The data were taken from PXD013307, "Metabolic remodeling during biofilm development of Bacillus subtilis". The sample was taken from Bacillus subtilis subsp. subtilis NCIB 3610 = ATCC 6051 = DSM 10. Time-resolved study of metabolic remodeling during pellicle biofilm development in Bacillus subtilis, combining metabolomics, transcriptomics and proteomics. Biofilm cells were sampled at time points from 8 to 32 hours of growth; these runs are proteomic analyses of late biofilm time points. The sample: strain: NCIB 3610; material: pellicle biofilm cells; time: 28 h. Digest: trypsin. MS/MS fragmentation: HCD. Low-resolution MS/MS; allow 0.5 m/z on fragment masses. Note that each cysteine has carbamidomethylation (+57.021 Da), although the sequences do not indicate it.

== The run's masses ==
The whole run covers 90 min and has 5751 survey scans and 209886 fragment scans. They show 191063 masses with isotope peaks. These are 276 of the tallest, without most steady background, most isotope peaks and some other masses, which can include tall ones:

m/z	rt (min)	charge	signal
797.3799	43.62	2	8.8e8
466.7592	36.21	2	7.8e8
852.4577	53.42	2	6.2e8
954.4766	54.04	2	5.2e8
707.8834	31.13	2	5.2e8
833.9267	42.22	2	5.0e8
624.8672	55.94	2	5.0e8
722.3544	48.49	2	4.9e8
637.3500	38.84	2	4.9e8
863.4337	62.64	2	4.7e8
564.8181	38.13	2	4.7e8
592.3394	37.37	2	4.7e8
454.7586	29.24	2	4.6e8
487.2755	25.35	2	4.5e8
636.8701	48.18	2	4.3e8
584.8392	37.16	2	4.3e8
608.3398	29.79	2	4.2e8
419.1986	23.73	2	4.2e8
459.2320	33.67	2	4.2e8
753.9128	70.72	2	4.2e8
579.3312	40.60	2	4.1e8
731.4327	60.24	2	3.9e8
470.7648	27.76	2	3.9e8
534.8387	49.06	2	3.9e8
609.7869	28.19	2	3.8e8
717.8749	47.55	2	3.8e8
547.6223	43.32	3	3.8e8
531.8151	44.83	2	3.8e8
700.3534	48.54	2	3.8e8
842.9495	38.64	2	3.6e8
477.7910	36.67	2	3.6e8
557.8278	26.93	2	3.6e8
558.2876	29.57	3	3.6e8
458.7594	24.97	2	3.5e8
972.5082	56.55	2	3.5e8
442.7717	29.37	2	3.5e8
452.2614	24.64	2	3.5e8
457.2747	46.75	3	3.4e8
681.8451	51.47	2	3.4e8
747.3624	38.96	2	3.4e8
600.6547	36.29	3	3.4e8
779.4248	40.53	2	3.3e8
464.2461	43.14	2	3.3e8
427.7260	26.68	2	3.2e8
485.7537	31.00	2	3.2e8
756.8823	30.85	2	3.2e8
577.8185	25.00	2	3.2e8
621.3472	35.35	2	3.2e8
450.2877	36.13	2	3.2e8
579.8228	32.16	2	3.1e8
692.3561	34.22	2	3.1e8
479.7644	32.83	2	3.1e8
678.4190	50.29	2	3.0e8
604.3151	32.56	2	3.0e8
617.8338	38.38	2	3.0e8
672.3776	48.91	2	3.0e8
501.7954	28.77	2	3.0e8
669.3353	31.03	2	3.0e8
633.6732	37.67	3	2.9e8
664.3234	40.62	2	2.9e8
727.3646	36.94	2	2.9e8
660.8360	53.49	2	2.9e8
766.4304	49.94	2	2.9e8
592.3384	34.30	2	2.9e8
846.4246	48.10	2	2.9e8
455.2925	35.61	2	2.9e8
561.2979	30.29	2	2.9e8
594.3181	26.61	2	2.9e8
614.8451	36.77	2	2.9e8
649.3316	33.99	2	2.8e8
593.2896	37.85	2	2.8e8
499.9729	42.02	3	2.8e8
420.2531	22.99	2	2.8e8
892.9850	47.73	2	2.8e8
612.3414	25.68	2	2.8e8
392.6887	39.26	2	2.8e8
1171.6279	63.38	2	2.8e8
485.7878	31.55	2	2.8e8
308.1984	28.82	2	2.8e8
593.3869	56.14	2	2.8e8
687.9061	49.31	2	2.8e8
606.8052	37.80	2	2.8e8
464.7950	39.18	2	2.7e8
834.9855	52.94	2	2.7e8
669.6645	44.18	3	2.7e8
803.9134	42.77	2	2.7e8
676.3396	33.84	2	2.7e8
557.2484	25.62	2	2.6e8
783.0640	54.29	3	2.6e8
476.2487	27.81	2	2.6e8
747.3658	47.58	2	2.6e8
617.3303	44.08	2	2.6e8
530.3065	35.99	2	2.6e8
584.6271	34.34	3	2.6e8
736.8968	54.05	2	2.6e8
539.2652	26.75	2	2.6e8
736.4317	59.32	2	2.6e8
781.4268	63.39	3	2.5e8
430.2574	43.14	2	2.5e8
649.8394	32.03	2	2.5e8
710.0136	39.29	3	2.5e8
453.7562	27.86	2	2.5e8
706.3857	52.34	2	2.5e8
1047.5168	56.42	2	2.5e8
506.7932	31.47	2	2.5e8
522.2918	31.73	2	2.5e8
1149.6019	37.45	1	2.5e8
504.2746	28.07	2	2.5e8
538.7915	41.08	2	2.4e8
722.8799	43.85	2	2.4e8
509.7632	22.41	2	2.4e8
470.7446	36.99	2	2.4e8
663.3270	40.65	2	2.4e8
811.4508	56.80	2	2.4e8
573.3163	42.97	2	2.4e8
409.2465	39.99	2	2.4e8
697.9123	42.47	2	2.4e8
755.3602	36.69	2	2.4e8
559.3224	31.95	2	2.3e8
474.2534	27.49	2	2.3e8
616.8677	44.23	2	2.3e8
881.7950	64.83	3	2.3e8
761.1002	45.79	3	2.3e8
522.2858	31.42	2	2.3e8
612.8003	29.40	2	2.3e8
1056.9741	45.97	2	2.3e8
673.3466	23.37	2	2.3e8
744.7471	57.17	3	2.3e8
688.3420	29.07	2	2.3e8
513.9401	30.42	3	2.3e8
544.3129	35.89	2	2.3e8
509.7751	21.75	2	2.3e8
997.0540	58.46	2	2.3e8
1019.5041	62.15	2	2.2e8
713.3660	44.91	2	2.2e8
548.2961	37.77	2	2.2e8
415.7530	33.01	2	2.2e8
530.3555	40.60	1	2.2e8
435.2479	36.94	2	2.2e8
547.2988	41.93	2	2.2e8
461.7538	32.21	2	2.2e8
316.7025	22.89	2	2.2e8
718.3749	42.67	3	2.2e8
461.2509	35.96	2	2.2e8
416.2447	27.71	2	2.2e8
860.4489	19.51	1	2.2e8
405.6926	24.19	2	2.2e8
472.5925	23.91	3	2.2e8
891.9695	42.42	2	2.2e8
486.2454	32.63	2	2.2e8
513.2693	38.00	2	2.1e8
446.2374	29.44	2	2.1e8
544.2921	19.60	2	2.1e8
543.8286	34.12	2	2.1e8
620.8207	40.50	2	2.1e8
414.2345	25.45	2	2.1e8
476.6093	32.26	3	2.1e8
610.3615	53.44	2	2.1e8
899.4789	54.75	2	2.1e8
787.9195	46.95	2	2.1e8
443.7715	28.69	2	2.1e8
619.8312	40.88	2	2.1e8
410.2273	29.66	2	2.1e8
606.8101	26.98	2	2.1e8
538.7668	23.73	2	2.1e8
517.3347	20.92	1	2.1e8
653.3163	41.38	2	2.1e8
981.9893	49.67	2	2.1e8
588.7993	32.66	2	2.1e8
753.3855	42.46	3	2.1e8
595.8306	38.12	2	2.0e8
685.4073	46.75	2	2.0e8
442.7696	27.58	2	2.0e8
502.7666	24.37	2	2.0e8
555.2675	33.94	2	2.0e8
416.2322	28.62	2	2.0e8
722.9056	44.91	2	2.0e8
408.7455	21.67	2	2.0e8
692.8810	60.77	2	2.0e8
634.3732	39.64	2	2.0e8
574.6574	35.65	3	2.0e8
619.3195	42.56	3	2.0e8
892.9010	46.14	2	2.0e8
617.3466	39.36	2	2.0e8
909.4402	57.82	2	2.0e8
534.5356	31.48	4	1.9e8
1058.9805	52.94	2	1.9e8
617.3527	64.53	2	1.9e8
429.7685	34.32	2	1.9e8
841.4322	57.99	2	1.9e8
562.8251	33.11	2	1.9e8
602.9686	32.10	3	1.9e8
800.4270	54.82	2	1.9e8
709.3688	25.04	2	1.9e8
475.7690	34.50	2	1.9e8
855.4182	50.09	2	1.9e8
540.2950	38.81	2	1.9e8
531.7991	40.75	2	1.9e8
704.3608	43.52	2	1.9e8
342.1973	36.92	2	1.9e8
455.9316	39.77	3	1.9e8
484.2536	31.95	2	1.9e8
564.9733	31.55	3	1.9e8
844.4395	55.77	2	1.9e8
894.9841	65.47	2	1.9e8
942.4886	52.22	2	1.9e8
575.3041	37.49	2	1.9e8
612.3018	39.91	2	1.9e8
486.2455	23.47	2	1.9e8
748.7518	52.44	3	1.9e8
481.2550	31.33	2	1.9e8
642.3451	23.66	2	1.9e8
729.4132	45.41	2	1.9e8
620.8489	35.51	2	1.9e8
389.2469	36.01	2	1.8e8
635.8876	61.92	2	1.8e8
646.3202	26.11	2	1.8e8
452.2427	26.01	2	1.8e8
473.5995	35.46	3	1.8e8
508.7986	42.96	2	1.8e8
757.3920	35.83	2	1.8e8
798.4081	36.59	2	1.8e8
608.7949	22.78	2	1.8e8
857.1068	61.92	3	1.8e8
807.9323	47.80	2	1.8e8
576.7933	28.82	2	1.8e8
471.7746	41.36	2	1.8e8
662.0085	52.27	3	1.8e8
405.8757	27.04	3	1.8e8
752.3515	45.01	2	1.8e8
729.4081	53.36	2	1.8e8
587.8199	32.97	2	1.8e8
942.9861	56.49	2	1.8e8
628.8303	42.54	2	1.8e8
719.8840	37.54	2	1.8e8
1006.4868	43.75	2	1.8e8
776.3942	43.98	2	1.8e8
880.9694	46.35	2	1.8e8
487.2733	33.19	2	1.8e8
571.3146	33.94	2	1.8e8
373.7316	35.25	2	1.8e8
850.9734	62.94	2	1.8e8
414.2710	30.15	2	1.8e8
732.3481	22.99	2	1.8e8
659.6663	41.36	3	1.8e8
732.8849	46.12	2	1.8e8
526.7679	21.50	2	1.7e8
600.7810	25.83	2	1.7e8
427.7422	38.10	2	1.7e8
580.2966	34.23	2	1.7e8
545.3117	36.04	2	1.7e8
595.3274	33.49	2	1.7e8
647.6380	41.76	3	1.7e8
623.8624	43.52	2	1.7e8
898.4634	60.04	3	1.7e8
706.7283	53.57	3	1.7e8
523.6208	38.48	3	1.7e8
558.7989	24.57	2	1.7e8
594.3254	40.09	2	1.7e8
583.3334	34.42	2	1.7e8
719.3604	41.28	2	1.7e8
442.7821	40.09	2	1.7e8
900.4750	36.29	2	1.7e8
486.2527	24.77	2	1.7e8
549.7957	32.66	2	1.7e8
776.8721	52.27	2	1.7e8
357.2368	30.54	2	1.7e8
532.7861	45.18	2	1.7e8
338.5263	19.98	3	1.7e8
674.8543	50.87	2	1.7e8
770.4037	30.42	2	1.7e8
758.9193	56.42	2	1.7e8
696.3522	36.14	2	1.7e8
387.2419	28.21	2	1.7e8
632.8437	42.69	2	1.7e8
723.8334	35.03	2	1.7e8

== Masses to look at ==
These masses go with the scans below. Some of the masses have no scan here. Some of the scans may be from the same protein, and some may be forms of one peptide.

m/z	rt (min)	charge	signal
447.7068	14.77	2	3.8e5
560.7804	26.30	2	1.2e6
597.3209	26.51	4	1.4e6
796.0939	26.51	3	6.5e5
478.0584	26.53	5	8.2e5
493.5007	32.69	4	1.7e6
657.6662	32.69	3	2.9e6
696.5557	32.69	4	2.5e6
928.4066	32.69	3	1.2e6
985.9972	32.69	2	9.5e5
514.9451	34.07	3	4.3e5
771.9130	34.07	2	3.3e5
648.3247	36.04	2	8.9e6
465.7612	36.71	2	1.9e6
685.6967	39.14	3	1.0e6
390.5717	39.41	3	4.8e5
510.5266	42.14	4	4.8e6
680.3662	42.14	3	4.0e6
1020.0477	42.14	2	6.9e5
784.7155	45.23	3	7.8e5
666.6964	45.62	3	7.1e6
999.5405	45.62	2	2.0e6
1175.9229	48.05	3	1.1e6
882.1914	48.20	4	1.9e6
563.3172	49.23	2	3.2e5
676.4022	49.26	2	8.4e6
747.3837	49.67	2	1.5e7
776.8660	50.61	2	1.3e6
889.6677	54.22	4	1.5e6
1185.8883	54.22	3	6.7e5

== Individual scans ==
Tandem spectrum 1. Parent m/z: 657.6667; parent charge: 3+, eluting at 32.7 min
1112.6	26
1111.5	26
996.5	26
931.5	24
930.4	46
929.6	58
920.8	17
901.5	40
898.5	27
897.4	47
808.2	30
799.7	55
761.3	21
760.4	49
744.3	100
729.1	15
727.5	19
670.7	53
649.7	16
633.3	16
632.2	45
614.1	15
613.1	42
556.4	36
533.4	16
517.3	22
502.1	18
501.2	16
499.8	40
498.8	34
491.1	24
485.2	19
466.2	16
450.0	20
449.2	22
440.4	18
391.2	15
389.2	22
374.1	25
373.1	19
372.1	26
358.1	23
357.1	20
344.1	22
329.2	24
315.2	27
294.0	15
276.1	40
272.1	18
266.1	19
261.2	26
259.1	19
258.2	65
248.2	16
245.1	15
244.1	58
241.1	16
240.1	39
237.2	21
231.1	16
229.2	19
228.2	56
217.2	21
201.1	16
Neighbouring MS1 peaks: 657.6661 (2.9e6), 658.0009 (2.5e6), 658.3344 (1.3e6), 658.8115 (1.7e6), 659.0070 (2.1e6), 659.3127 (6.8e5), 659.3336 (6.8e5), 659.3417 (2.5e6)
ID: LGGEQFDIDVHKDQIEK
Match probability: 99%
Peak identities: 744.3 y12²⁺; 929.6 y16²⁺; 228.2 b3; 670.7 y11²⁺ or b12²⁺; 760.4 y6; 897.4 y7; 632.2 y5 or b6; 613.1 y10²⁺; 276.1 y2; 556.4 y9²⁺; 498.8 y8²⁺; 808.2 y13²⁺; 898.5 y7+i; 996.5 y8; 1111.5 y9; 517.3 y4; 389.2 y3; 449.2 y7²⁺; 761.3 y6+i; 357.1 b4; 485.2 b5

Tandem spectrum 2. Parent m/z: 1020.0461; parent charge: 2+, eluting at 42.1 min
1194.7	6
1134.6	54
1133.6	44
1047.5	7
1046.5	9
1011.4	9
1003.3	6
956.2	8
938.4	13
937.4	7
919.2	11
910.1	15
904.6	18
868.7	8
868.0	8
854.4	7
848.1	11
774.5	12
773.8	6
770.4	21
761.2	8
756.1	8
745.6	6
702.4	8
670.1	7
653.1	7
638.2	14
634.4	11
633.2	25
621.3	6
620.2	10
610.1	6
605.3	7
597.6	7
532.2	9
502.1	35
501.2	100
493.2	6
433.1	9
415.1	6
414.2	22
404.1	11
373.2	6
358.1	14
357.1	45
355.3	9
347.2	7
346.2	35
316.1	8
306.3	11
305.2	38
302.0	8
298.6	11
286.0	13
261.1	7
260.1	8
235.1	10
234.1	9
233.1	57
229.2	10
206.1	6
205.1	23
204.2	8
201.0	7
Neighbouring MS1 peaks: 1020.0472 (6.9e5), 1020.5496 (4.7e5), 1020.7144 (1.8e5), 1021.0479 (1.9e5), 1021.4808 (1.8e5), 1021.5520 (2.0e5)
ID: TMLFGPMKPVGLEHPVTGK
Match probability: 99%
Peak identities: 501.2 y5; 233.1 b2; 1133.6 y11; 305.2 y3; 346.2 b3; 502.1 y5+i; 205.1 a2; 638.2 y6; 404.1 y4; 620.2 y6-H2O; 532.2 b5-H2O; 868.0 b16²⁺; 204.2 y2; 937.4 y9; 493.2 b4; 745.6 y14²⁺; 1003.3 b9

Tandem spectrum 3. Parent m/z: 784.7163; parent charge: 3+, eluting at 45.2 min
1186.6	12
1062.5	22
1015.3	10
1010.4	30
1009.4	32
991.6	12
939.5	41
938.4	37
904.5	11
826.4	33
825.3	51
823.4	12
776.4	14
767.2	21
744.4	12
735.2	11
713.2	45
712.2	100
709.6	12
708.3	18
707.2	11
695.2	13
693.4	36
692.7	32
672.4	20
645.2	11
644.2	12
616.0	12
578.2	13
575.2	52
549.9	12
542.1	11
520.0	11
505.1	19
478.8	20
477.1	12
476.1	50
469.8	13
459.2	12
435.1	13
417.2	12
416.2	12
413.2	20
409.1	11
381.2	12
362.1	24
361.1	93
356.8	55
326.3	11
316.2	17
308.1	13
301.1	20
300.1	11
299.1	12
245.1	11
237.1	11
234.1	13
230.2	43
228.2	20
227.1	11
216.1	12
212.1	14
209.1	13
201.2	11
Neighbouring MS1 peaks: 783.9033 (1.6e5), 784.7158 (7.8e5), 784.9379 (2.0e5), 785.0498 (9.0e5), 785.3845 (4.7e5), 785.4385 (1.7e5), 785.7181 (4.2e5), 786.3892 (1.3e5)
ID: TKADEYCFTNLALIHVDGER
Match probability: 99%
Peak identities: 712.2 y6; 361.1 y3; 356.8 y6²⁺; 575.2 y5; 825.3 y7; 476.1 y4; 713.2 y6+i; 230.2 b2; 938.4 y8; 826.4 y7+i; 1009.4 y9; 362.1 y3+i; 672.4 b11²⁺; 301.1 b3; 413.2 y7²⁺ or y11³⁺; 708.3 b6; 212.1 b2-H2O; 469.8 y8²⁺; 477.1 y4+i; 416.2 b4; 823.4 y14²⁺; 616.0 b10²⁺; 904.5 y15²⁺; 1015.3 b8

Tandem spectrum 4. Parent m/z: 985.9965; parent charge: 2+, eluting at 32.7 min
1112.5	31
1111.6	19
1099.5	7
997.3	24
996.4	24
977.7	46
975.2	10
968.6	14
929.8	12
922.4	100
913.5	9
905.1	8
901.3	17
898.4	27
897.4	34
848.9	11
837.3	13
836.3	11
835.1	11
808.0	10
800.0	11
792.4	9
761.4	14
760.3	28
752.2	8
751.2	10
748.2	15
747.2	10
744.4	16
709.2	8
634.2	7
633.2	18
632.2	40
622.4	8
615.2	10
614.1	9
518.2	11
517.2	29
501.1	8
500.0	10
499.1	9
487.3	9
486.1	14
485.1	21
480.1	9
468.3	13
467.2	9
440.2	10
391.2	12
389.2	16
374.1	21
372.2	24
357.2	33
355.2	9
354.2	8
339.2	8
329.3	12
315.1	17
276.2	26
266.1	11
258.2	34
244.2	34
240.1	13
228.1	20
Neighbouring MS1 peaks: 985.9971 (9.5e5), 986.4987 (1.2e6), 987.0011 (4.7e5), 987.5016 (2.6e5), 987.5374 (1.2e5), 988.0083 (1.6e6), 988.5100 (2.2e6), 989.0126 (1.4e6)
Same neutral mass as scan 1, at another charge and at about the same time. Recurring here: scan 1's y2, y3, y4, y6, y7, y8, y9 and y13²⁺.
ID: LGGEQFDIDVHKDQIEK
Match probability: 99%
Peak identities: 632.2 y5 or b6; 897.4 y7; 258.2 y2-H2O; 357.2 b4; 517.2 y4; 760.3 y6; 276.2 y2; 996.4 y8; 485.1 b5; 228.1 b3; 1111.6 y9; 389.2 y3; 761.4 y6+i; 329.3 a4; 518.2 y4+i; 808.0 y13²⁺; 747.2 b7; 615.2 b6-NH3 or y5-NH3; 975.2 b9; 614.1 b6-H2O; 467.2 b5-H2O; 339.2 b4-H2O

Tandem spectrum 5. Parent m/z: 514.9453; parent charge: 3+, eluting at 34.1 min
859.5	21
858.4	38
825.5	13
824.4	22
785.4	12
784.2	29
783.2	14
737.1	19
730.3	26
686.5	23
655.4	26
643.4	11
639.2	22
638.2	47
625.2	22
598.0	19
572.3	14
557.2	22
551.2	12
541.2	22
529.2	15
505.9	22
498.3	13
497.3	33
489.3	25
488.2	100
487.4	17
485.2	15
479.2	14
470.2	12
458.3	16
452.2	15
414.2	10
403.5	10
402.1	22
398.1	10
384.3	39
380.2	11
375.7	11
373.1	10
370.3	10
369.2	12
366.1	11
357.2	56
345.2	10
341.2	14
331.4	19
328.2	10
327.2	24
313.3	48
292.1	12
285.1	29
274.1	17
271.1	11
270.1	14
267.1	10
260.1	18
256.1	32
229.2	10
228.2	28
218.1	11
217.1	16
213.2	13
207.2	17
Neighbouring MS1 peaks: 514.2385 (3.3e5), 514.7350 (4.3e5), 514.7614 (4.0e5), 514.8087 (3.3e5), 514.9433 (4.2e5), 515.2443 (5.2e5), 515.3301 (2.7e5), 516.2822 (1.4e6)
ID: FHEALTSAETVPLK
Match probability: 99%
Peak identities: 357.2 y3; 285.1 b2; 686.5 y6; 557.2 y5; 260.1 y2; 485.2 b4; 267.1 b2-H2O; 414.2 b3

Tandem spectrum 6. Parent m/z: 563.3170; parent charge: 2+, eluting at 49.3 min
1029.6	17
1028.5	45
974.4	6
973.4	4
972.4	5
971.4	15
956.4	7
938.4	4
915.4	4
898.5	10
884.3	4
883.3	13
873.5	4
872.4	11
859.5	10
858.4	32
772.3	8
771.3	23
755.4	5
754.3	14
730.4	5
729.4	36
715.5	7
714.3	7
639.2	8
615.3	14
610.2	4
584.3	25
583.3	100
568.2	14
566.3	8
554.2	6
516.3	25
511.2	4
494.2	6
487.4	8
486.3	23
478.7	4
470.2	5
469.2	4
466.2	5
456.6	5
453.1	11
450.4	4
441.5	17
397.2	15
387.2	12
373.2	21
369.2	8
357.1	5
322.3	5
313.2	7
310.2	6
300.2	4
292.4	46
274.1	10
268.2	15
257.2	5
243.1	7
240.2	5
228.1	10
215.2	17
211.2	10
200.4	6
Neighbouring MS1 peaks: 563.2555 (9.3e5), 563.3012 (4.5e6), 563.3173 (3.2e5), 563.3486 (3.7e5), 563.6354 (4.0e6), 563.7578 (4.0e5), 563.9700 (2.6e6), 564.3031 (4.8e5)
ID: PGLENVEIVR
Match probability: 99%
Peak identities: 1028.5 y9; 729.4 y6; 858.4 y7; 516.3 y4; 486.3 y8²⁺; 1029.6 y9+i; 268.2 b3; 971.4 y8; 397.2 b4; 615.3 y5; 387.2 y3; 274.1 y2; 859.5 y7+i; 494.2 b5-NH3; 554.2 precursor-H2O²⁺; 257.2 y2-NH3; 972.4 y8+i; 730.4 y6+i; 240.2 a3; 610.2 b6; 511.2 b5

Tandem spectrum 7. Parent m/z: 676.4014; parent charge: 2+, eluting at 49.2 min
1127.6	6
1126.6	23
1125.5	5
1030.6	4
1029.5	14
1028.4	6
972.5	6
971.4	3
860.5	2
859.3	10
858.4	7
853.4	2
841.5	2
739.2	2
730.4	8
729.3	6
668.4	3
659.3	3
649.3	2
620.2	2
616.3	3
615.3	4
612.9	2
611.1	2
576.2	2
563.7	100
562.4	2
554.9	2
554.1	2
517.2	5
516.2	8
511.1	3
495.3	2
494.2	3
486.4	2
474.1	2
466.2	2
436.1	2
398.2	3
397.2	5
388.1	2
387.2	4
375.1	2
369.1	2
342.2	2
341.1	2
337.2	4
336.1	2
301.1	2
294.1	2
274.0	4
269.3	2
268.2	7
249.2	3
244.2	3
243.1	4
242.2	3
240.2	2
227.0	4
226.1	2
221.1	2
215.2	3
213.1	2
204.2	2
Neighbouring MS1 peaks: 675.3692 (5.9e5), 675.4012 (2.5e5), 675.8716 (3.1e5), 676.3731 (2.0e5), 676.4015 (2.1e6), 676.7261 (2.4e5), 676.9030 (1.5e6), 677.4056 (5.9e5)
Against scan 6, this peptide measures about 226.17 Da heavier. The two peak together, so the shorter may have broken off the longer in the ion source. Shared peaks include scan 6's y2, y3, y4, y5, y6, y7, y8 and y9. Moved by the same mass: scan 6's b3 to 494.2 (b5 here).
ID: LIPGLENVEIVR
Match probability: 99%
Peak identities: 563.7 y10²⁺; 516.2 y4; 858.4 y7; 729.3 y6; 1028.4 y9; 1125.5 y10; 387.2 y3; 615.3 y5; 227.0 b2; 274.0 y2; 971.4 y8; 494.2 b5; 466.2 a5; 369.1 y3-H2O

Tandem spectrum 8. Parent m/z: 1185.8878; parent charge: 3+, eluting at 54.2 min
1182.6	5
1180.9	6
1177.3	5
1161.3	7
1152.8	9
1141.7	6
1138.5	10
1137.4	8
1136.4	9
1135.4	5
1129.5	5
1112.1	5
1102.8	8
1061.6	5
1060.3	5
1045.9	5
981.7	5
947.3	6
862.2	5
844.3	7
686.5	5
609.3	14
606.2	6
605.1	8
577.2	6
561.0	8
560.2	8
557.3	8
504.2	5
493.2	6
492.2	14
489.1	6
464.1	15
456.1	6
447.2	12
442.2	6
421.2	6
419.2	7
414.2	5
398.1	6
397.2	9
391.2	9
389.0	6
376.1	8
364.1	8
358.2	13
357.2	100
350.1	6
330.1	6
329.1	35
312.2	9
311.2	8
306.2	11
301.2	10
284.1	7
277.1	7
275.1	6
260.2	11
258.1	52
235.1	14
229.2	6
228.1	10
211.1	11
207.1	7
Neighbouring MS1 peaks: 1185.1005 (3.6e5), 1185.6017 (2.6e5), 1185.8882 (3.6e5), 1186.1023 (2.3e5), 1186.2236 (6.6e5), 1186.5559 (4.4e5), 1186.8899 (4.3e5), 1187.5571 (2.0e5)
Relative to scan 5, the neutral mass is about 2012.83 Da heavier. The peaks in common include that scan's y2, y3, y5 and y6.
ID: GEAAYLNCPMTEEEFDRFHEALTSAETVPLK
Match probability: 90%
Peak identities: 357.2 y3; 258.1 b3; 329.1 b4; 492.2 b5; 358.2 y3+i; 260.2 y2; 557.3 y5; 311.2 b4-H2O; 686.5 y6; 1129.5 y11

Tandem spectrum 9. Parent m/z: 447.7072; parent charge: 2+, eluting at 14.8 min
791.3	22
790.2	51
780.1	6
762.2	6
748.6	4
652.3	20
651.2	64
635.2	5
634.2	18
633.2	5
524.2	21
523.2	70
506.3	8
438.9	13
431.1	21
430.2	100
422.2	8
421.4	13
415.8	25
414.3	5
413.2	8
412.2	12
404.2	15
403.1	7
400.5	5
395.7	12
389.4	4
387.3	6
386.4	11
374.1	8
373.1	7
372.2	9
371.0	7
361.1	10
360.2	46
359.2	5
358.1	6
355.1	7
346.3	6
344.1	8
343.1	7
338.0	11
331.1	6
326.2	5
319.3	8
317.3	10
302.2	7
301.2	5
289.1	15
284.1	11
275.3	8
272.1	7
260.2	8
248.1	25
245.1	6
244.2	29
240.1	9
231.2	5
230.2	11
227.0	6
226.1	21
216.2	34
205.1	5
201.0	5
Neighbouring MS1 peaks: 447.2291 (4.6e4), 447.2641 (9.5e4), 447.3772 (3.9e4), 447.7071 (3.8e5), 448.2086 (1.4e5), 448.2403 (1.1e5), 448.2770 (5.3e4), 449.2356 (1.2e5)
ID: NEQYANR
Match probability: 99%
Peak identities: 523.2 y4; 651.2 y5; 360.2 y3; 216.2 a2; 244.2 b2; 524.2 y4+i; 226.1 b2-H2O; 652.3 y5+i; 289.1 y2; 438.9 precursor-H2O²⁺; 361.1 y3+i; 372.2 b3; 344.1 a3; 272.1 y2-NH3; 355.1 b3-NH3; 343.1 y3-NH3; 326.2 y5²⁺; 633.2 y5-H2O

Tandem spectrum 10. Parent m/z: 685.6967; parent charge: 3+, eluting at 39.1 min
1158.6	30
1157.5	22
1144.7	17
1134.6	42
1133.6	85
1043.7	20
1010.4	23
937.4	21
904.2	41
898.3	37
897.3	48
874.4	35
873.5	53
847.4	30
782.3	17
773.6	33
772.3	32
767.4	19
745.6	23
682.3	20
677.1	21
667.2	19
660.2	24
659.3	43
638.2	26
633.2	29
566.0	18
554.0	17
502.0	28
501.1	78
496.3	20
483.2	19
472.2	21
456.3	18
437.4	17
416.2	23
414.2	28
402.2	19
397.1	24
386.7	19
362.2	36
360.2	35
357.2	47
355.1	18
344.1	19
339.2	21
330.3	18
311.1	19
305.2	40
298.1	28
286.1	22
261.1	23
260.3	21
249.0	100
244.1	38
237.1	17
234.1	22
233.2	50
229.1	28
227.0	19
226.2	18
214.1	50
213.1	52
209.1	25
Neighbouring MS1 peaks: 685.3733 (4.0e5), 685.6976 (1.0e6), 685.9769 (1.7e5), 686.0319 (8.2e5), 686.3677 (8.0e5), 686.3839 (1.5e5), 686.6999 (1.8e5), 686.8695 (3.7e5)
Compared with scan 2, this peptide measures about 15.99 Da heavier. Shared peaks include scan 2's y3, y5, y6, y9, y11 and y14²⁺. Shifted by that mass: that scan's b2 to 249.0, b3 to 362.2.
ID: TM(ox)LFGPMKPVGLEHPVTGK
Match probability: 99%
Peak identities: 249.0 b2; 1133.6 y11; 501.1 y5; 1134.6 y11+i; 904.2 y17²⁺; 305.2 y3; 362.2 b3; 847.4 y16²⁺; 502.0 y5+i; 638.2 y6; 745.6 y14²⁺; 1157.5 b11-H2O; 937.4 y9; 344.1 b3-H2O; 767.4 y7

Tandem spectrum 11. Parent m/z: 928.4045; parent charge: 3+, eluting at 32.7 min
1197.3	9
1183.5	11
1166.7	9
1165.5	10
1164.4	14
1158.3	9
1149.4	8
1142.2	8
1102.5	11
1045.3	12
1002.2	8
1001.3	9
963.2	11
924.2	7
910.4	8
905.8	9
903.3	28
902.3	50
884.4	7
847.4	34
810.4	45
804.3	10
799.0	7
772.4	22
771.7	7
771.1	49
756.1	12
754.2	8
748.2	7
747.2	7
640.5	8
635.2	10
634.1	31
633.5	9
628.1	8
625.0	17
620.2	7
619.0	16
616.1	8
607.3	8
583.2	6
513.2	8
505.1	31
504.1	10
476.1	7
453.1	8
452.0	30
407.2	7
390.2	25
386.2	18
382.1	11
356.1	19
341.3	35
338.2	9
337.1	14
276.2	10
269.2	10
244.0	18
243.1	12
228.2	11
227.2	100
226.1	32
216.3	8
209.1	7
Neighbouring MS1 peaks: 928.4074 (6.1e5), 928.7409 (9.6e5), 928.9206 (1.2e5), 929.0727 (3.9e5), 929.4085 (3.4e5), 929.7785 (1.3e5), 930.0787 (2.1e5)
ID: IIEPQDYDKTDADDYVMHEDNEK
Match probability: 99%
Peak identities: 227.2 b2; 902.3 y7; 771.1 y6; 810.4 b14²⁺; 505.1 y4; 634.1 y5; 903.3 y7+i; 390.2 y3; 356.1 b3; 386.2 y6²⁺; 1164.4 y9; 963.2 y16²⁺; 1102.5 b9; 635.2 y5+i; 276.2 y2; 1165.5 y9+i; 905.8 y15²⁺; 1197.3 b20²⁺; 1001.3 y8; 616.1 y5-H2O; 754.2 y6-NH3; 884.4 y7-H2O; 209.1 b2-H2O

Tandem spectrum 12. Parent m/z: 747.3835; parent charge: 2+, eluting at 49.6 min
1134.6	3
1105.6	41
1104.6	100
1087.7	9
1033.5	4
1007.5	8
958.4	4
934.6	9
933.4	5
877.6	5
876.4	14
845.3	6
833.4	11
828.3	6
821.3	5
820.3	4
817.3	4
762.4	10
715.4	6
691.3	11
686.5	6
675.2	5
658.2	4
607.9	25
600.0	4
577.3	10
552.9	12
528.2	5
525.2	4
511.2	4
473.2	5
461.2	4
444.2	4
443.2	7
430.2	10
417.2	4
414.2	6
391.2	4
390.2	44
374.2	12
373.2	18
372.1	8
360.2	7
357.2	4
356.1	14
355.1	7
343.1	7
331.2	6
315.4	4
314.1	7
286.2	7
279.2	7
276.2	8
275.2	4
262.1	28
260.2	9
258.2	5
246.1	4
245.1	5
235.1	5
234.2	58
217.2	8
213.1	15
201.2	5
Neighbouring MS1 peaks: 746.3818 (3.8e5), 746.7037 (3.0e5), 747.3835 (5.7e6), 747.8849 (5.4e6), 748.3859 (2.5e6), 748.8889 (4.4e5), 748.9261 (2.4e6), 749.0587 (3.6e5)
ID: NFQPMNANFGLLK
Match probability: 99%
Peak identities: 1104.6 y10; 234.2 a2; 390.2 b3; 1105.6 y10+i; 262.1 b2; 373.2 y3; 876.4 y8; 356.1 y3-NH3; 552.9 y10²⁺; 691.3 y6; 577.3 y5; 762.4 y7; 430.2 y4; 260.2 y2; 372.1 b3-H2O; 1007.5 y9; 355.1 y3-H2O; 877.6 y8+i; 245.1 b2-NH3; 391.2 b3+i; 357.2 y3-NH3+i

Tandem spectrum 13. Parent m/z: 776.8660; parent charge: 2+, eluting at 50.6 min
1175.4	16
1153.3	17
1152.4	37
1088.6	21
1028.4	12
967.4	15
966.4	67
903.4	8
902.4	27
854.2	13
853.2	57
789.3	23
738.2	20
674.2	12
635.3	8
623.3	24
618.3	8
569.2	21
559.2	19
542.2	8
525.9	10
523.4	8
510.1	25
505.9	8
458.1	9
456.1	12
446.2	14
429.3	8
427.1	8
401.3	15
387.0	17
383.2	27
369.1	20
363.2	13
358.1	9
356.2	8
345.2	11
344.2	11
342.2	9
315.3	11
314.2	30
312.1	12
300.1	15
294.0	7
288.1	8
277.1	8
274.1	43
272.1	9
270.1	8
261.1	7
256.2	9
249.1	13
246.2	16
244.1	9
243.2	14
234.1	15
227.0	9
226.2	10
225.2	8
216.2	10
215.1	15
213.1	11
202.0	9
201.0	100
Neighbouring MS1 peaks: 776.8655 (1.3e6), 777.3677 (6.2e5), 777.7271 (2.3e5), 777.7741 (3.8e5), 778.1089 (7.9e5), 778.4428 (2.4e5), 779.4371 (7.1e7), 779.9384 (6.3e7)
ID: AELSWLDDLM(ox)ESK
Match probability: 99%
Peak identities: 201.0 b2; 966.4 y8; 853.2 y7; 1152.4 y9; 314.2 b3; 383.2 b4-H2O; 510.1 y4; 623.3 y5; 569.2 b5-H2O; 738.2 y6; 559.2 a5; 1153.3 y9+i; 234.1 y2; 401.3 b4; 967.4 y8+i; 854.2 y7+i; 363.2 y3; 345.2 y3-H2O; 427.1 y7²⁺

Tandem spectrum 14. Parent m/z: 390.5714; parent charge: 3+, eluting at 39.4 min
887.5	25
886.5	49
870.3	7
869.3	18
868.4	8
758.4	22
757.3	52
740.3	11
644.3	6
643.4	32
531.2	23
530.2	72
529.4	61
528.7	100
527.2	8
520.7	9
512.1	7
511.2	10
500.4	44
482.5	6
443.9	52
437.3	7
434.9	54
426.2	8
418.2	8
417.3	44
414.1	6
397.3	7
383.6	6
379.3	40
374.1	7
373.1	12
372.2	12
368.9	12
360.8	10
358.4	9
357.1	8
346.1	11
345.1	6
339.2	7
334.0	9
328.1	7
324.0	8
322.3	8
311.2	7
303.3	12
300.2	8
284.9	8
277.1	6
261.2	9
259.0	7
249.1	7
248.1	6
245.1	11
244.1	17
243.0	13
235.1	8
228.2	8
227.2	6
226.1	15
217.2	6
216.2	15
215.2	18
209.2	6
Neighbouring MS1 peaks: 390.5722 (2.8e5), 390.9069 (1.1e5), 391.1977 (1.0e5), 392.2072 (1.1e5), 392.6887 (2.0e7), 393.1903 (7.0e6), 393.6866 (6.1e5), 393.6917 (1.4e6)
ID: LGIENLLNKR
Match probability: 99%
Peak identities: 528.7 y9²⁺; 530.2 y4; 443.9 y7²⁺; 757.3 y6; 886.5 y7; 500.4 y8²⁺; 417.3 y3; 379.3 y6²⁺; 643.4 y5; 887.5 y7+i; 531.2 y4+i; 758.4 y6+i; 215.2 y5³⁺; 303.3 y2; 334.0 y8³⁺; 322.3 y5²⁺; 418.2 y3+i; 527.2 b5; 209.2 y3²⁺; 644.3 y5+i

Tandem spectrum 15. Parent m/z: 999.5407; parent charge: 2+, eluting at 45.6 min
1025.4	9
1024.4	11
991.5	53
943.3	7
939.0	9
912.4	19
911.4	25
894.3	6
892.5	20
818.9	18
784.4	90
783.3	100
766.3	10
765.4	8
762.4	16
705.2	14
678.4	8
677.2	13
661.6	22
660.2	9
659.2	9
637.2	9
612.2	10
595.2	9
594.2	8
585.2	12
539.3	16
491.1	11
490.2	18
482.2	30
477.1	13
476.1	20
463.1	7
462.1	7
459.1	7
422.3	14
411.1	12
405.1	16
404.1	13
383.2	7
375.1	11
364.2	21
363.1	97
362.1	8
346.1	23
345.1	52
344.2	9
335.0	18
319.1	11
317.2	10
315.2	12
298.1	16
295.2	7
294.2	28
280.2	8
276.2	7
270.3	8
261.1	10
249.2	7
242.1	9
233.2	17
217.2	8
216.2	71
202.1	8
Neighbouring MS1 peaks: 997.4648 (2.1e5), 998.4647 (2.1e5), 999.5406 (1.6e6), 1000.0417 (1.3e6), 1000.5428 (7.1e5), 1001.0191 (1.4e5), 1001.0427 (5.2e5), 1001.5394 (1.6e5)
ID: NTFINSPSLLKPTYQFK
Match probability: 99%
Peak identities: 783.3 y6; 363.1 b3; 216.2 b2; 345.1 b3-H2O; 294.2 y2; 911.4 y7; 661.6 y11²⁺; 364.2 b3+i; 476.1 b4; 335.0 a3; 405.1 y3-NH3; 422.3 y3; 677.2 b6; 404.1 y3-H2O; 585.2 y4; 1024.4 y8; 766.3 y6-NH3; 660.2 b6-NH3; 659.2 b6-H2O; 765.4 y6-H2O; 459.1 b4-NH3; 276.2 y2-H2O; 894.3 y7-NH3

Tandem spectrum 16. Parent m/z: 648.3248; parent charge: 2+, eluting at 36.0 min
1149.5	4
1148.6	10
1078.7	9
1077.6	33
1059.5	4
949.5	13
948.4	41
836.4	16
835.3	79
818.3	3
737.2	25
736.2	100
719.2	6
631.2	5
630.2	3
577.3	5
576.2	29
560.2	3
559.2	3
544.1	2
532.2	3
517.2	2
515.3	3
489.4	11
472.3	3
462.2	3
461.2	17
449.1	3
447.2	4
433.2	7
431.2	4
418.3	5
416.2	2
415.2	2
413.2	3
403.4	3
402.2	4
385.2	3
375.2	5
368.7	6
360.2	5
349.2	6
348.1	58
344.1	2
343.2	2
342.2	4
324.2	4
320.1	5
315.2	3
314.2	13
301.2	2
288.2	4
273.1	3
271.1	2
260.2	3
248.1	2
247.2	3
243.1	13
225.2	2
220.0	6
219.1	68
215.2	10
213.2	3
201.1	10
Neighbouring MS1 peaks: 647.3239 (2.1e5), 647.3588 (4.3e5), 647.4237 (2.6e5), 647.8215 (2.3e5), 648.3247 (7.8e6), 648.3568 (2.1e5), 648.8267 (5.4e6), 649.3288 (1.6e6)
ID: FAELVCSNSLR
Match probability: 99%
Peak identities: 736.2 y6; 835.3 y7; 219.1 b2; 348.1 b3; 948.4 y8; 1077.6 y9; 576.2 y5; 737.2 y6+i; 461.2 b4; 836.4 y7+i; 949.5 y8+i; 489.4 y4; 201.1 b2-H2O; 1148.6 y10; 1078.7 y9+i; 433.2 a4; 719.2 y6-NH3; 368.7 y6²⁺; 375.2 y3; 320.1 a3; 577.3 y5+i; 418.3 y7²⁺; 288.2 y2; 1149.5 y10+i; 1059.5 y9-H2O; 462.2 b4+i; 560.2 b5; 818.3 y7-NH3; 472.3 y4-NH3; 271.1 y2-NH3

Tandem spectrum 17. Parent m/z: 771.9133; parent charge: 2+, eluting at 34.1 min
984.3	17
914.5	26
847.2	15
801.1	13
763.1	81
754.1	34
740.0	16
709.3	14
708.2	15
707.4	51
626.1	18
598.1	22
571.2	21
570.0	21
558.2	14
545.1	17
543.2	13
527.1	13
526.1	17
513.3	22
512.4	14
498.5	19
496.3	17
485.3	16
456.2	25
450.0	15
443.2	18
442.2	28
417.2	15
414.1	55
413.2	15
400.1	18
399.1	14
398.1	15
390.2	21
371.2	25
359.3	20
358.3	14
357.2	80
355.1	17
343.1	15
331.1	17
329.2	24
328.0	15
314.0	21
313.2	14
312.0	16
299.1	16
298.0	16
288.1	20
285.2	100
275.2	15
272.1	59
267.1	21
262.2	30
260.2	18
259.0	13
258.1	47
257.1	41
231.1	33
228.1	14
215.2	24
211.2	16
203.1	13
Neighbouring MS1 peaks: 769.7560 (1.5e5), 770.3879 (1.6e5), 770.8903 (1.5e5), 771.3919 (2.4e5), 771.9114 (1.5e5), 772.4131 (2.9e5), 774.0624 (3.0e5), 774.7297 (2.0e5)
Same neutral mass as scan 5, in a different charge state and at about the same time. Shared peaks include that scan's b2, b3, b4, y2 and y3.
ID: FHEALTSAETVPLK
Match probability: 99%
Peak identities: 285.2 b2; 763.1 precursor-H2O²⁺; 357.2 y3; 414.1 b3; 257.1 a2; 456.2 y4; 598.1 b5; 267.1 b2-H2O; 260.2 y2; 485.3 b4; 358.3 y3+i

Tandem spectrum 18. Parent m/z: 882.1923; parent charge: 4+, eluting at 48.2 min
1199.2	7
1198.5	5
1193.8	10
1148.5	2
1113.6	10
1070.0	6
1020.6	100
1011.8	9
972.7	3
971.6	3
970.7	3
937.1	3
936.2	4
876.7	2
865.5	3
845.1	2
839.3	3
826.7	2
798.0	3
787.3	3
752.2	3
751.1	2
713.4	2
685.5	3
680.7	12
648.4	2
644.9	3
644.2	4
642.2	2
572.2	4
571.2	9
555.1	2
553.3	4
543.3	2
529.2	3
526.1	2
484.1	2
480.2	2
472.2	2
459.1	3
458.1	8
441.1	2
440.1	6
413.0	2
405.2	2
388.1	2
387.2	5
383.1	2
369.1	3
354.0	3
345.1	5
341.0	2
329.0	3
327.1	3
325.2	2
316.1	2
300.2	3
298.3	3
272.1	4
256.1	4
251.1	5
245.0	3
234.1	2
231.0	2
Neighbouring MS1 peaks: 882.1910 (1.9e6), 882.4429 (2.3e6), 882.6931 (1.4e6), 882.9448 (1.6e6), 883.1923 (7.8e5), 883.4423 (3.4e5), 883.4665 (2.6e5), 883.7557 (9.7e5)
ID: ALDSAIIAAADECSVPAGGALAVDRHEFAASVTNR
Match probability: 98%
Peak identities: 680.7 y20³⁺; 571.2 b6; 1011.8 y20-NH3²⁺; 458.1 b5; 440.1 b5-H2O; 387.2 b4; 572.2 b6+i; 553.3 b6-H2O; 369.1 b4-H2O; 300.2 b3; 865.5 y8; 459.1 b5+i; 441.1 b5-H2O+i

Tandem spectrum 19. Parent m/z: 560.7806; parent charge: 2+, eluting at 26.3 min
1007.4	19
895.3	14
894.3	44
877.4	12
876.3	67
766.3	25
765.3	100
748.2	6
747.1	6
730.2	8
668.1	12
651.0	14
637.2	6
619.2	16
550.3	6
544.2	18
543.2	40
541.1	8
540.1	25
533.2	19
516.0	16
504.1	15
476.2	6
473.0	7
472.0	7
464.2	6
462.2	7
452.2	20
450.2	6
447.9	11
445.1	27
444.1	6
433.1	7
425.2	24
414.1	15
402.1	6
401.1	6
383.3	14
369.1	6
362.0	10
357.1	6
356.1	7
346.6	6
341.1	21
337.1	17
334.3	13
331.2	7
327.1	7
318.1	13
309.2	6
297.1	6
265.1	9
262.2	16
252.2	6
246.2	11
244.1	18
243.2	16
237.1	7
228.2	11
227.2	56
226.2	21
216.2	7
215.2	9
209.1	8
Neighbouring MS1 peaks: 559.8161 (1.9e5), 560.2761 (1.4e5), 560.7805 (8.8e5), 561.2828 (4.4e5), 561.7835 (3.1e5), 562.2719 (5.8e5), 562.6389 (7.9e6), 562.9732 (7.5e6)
ID: IIEPQDYDK
Match probability: 99%
Peak identities: 765.3 y6; 227.2 b2; 894.3 y7; 540.1 y4; 766.3 y6+i; 425.2 y3; 1007.4 y8; 244.1 y2-H2O; 262.2 y2; 504.1 y8²⁺; 383.3 y6²⁺; 895.3 y7+i; 668.1 y5; 447.9 y7²⁺; 541.1 y4+i; 209.1 b2-H2O; 356.1 b3; 748.2 y6-NH3; 747.1 y6-H2O

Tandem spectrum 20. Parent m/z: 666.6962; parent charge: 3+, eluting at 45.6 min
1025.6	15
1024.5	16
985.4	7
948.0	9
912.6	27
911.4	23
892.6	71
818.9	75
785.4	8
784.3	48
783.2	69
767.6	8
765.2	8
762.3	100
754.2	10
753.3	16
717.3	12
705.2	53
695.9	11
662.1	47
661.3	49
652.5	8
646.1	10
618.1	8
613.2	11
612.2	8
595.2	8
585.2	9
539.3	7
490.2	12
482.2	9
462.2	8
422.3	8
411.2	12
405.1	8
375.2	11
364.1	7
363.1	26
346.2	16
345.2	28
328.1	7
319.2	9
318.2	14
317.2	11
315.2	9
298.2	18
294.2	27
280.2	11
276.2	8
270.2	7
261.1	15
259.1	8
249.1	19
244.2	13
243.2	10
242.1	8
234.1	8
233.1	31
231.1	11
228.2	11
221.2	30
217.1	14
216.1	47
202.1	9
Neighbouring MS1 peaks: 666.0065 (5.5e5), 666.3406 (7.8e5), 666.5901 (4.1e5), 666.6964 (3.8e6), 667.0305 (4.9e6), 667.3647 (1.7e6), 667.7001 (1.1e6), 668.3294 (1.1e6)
Same neutral mass as scan 15, at another charge and at about the same time. Shared peaks include scan 15's b2, b3, y2, y4, y6, y7, y8 and y11²⁺.
ID: NTFINSPSLLKPTYQFK
Match probability: 99%
Peak identities: 762.3 y13²⁺; 818.9 y14²⁺; 783.2 y6; 705.2 y12²⁺; 661.3 y11²⁺; 216.1 b2; 345.2 b3-H2O; 294.2 y2; 363.1 b3; 911.4 y7; 1024.5 y8; 613.2 y10²⁺; 585.2 y4; 405.1 y3-NH3; 652.5 y11-H2O²⁺; 595.2 y15³⁺; 276.2 y2-H2O; 765.2 y6-H2O; 364.1 b3+i

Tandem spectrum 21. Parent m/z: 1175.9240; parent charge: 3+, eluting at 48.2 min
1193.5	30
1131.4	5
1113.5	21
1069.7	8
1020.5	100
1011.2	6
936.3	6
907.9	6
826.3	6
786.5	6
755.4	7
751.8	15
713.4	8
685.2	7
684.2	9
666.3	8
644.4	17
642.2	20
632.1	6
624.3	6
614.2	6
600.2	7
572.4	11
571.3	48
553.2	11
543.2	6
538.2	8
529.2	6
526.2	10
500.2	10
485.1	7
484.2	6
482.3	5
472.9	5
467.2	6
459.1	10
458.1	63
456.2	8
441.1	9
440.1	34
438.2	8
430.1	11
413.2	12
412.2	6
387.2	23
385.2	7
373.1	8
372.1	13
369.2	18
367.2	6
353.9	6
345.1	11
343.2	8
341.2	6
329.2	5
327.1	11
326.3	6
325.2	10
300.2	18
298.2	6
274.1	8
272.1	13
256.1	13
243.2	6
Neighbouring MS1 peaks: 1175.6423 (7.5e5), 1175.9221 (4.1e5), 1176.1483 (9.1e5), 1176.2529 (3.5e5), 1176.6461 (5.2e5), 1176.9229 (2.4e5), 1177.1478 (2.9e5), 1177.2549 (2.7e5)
Same neutral mass as scan 18, at another charge and at about the same time. The peaks in common include scan 18's b3, b4, b5 and b6.
ID: ALDSAIIAAADECSVPAGGALAVDRHEFAASVTNR
Match probability: 99%
Peak identities: 1020.5 y20²⁺; 458.1 b5; 571.3 b6; 440.1 b5-H2O; 1193.5 y23²⁺; 387.2 b4; 369.2 b4-H2O; 300.2 b3; 644.4 y11²⁺; 272.1 a3 or y2-NH3; 553.2 b6-H2O; 572.4 b6+i; 459.1 b5+i; 684.2 b7; 441.1 b5-H2O+i; 666.3 b7-H2O; 1069.7 y21²⁺; 755.4 b8; 936.3 y18²⁺; 826.3 b9; 1131.4 y10

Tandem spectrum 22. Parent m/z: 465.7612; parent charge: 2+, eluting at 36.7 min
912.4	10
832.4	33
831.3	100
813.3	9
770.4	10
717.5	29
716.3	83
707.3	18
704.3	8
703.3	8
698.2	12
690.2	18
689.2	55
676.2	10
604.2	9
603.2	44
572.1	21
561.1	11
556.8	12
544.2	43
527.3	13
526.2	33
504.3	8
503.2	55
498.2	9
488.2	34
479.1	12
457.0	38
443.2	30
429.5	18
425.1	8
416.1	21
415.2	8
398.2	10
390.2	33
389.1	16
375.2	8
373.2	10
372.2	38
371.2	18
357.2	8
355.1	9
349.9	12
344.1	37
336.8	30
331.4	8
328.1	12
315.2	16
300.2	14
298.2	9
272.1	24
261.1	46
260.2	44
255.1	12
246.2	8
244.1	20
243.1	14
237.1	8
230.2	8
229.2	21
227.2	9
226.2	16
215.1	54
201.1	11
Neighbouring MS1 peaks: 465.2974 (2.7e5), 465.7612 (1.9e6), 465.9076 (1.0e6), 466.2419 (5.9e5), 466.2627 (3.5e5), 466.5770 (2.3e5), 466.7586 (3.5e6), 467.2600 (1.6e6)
ID: VDLDVEIK
Match probability: 99%
Peak identities: 831.3 y7; 716.3 y6; 215.1 b2; 260.2 y2; 603.2 y5; 457.0 precursor-H2O²⁺; 488.2 y4; 832.4 y7+i; 443.2 b4; 371.2 y3-H2O; 389.1 y3; 243.1 y2-NH3; 300.2 a3; 328.1 b3; 813.3 y7-H2O; 604.2 y5+i; 425.1 b4-H2O; 415.2 a4

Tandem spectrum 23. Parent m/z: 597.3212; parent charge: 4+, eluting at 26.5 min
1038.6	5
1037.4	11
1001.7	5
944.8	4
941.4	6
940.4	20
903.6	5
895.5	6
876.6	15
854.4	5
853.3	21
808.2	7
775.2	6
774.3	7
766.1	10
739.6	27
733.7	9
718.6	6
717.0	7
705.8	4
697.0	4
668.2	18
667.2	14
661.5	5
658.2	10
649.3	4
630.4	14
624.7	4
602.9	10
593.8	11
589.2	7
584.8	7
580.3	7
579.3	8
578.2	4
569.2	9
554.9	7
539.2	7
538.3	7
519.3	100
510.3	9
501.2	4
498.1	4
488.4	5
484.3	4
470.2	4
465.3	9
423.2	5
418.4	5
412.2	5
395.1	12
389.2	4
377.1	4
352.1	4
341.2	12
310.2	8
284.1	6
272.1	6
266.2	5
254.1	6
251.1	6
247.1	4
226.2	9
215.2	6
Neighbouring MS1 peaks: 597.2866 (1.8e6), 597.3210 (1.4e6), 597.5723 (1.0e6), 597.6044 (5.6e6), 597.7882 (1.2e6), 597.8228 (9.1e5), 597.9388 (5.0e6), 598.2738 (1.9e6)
ID: AVTILHHTRPEHVNIETQYK
Match probability: 99%
Peak identities: 739.6 y18³⁺; 668.2 y5 or y16³⁺; 876.6 y14²⁺; 465.3 b12³⁺; 310.2 y2; 254.1 b3-H2O; 272.1 b3; 895.5 y7; 697.0 b12²⁺

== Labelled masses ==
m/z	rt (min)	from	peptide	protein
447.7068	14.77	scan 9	NEQYANR	trmFO
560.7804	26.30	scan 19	IIEPQDYDK	yvbH
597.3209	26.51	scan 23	AVTILHHTRPEHVNIETQYK	yvbH
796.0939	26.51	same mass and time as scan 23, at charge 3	AVTILHHTRPEHVNIETQYK	yvbH
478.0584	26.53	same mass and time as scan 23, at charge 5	AVTILHHTRPEHVNIETQYK	yvbH
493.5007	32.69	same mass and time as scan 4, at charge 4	LGGEQFDIDVHKDQIEK	yvbH
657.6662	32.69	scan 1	LGGEQFDIDVHKDQIEK	yvbH
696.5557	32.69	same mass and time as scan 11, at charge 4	IIEPQDYDKTDADDYVMHEDNEK	yvbH
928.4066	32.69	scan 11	IIEPQDYDKTDADDYVMHEDNEK	yvbH
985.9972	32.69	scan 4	LGGEQFDIDVHKDQIEK	yvbH
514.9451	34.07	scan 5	FHEALTSAETVPLK	trmFO
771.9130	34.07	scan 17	FHEALTSAETVPLK	trmFO
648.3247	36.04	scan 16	FAELVCSNSLR	trmFO
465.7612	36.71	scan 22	VDLDVEIK	yvbH
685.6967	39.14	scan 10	TM(ox)LFGPMKPVGLEHPVTGK	trmFO
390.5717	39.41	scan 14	LGIENLLNKR	ABC transporter domain-containing protein (A0A0D1JC65)
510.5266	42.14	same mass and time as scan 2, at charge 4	TMLFGPMKPVGLEHPVTGK	trmFO
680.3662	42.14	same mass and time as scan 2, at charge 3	TMLFGPMKPVGLEHPVTGK	trmFO
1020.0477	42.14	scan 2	TMLFGPMKPVGLEHPVTGK	trmFO
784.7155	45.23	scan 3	TKADEYCFTNLALIHVDGER	yvbH
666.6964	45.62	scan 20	NTFINSPSLLKPTYQFK	trmFO
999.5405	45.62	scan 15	NTFINSPSLLKPTYQFK	trmFO
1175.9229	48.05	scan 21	ALDSAIIAAADECSVPAGGALAVDRHEFAASVTNR	trmFO
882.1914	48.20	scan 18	ALDSAIIAAADECSVPAGGALAVDRHEFAASVTNR	trmFO
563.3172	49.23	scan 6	PGLENVEIVR	trmFO
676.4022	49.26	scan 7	LIPGLENVEIVR	trmFO
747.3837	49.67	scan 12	NFQPMNANFGLLK	trmFO
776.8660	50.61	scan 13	AELSWLDDLM(ox)ESK	ylbA
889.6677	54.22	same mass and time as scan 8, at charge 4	GEAAYLNCPMTEEEFDRFHEALTSAETVPLK	trmFO
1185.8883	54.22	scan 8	GEAAYLNCPMTEEEFDRFHEALTSAETVPLK	trmFO

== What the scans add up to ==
- Scans 1, 3, 4, 11, 19, 22 and 23: 6 peptides of Uncharacterized protein YvbH (yvbH, O32245). These scans cover residues 18-40, 47-66, 95-102, 105-121 and 153-172 of its 204 residues.
- Scans 2, 5, 6, 7, 8, 9, 10, 12, 15, 16, 17, 18, 20 and 21: 10 peptides of Methylenetetrahydrofolate--tRNA-(uracil-5-)-methyltransferase TrmFO (trmFO, P39815). These scans cover residues 48-58, 75-109, 185-215, 239-257, 295-306, 313-329, 392-404 and 417-423 of its 435 residues.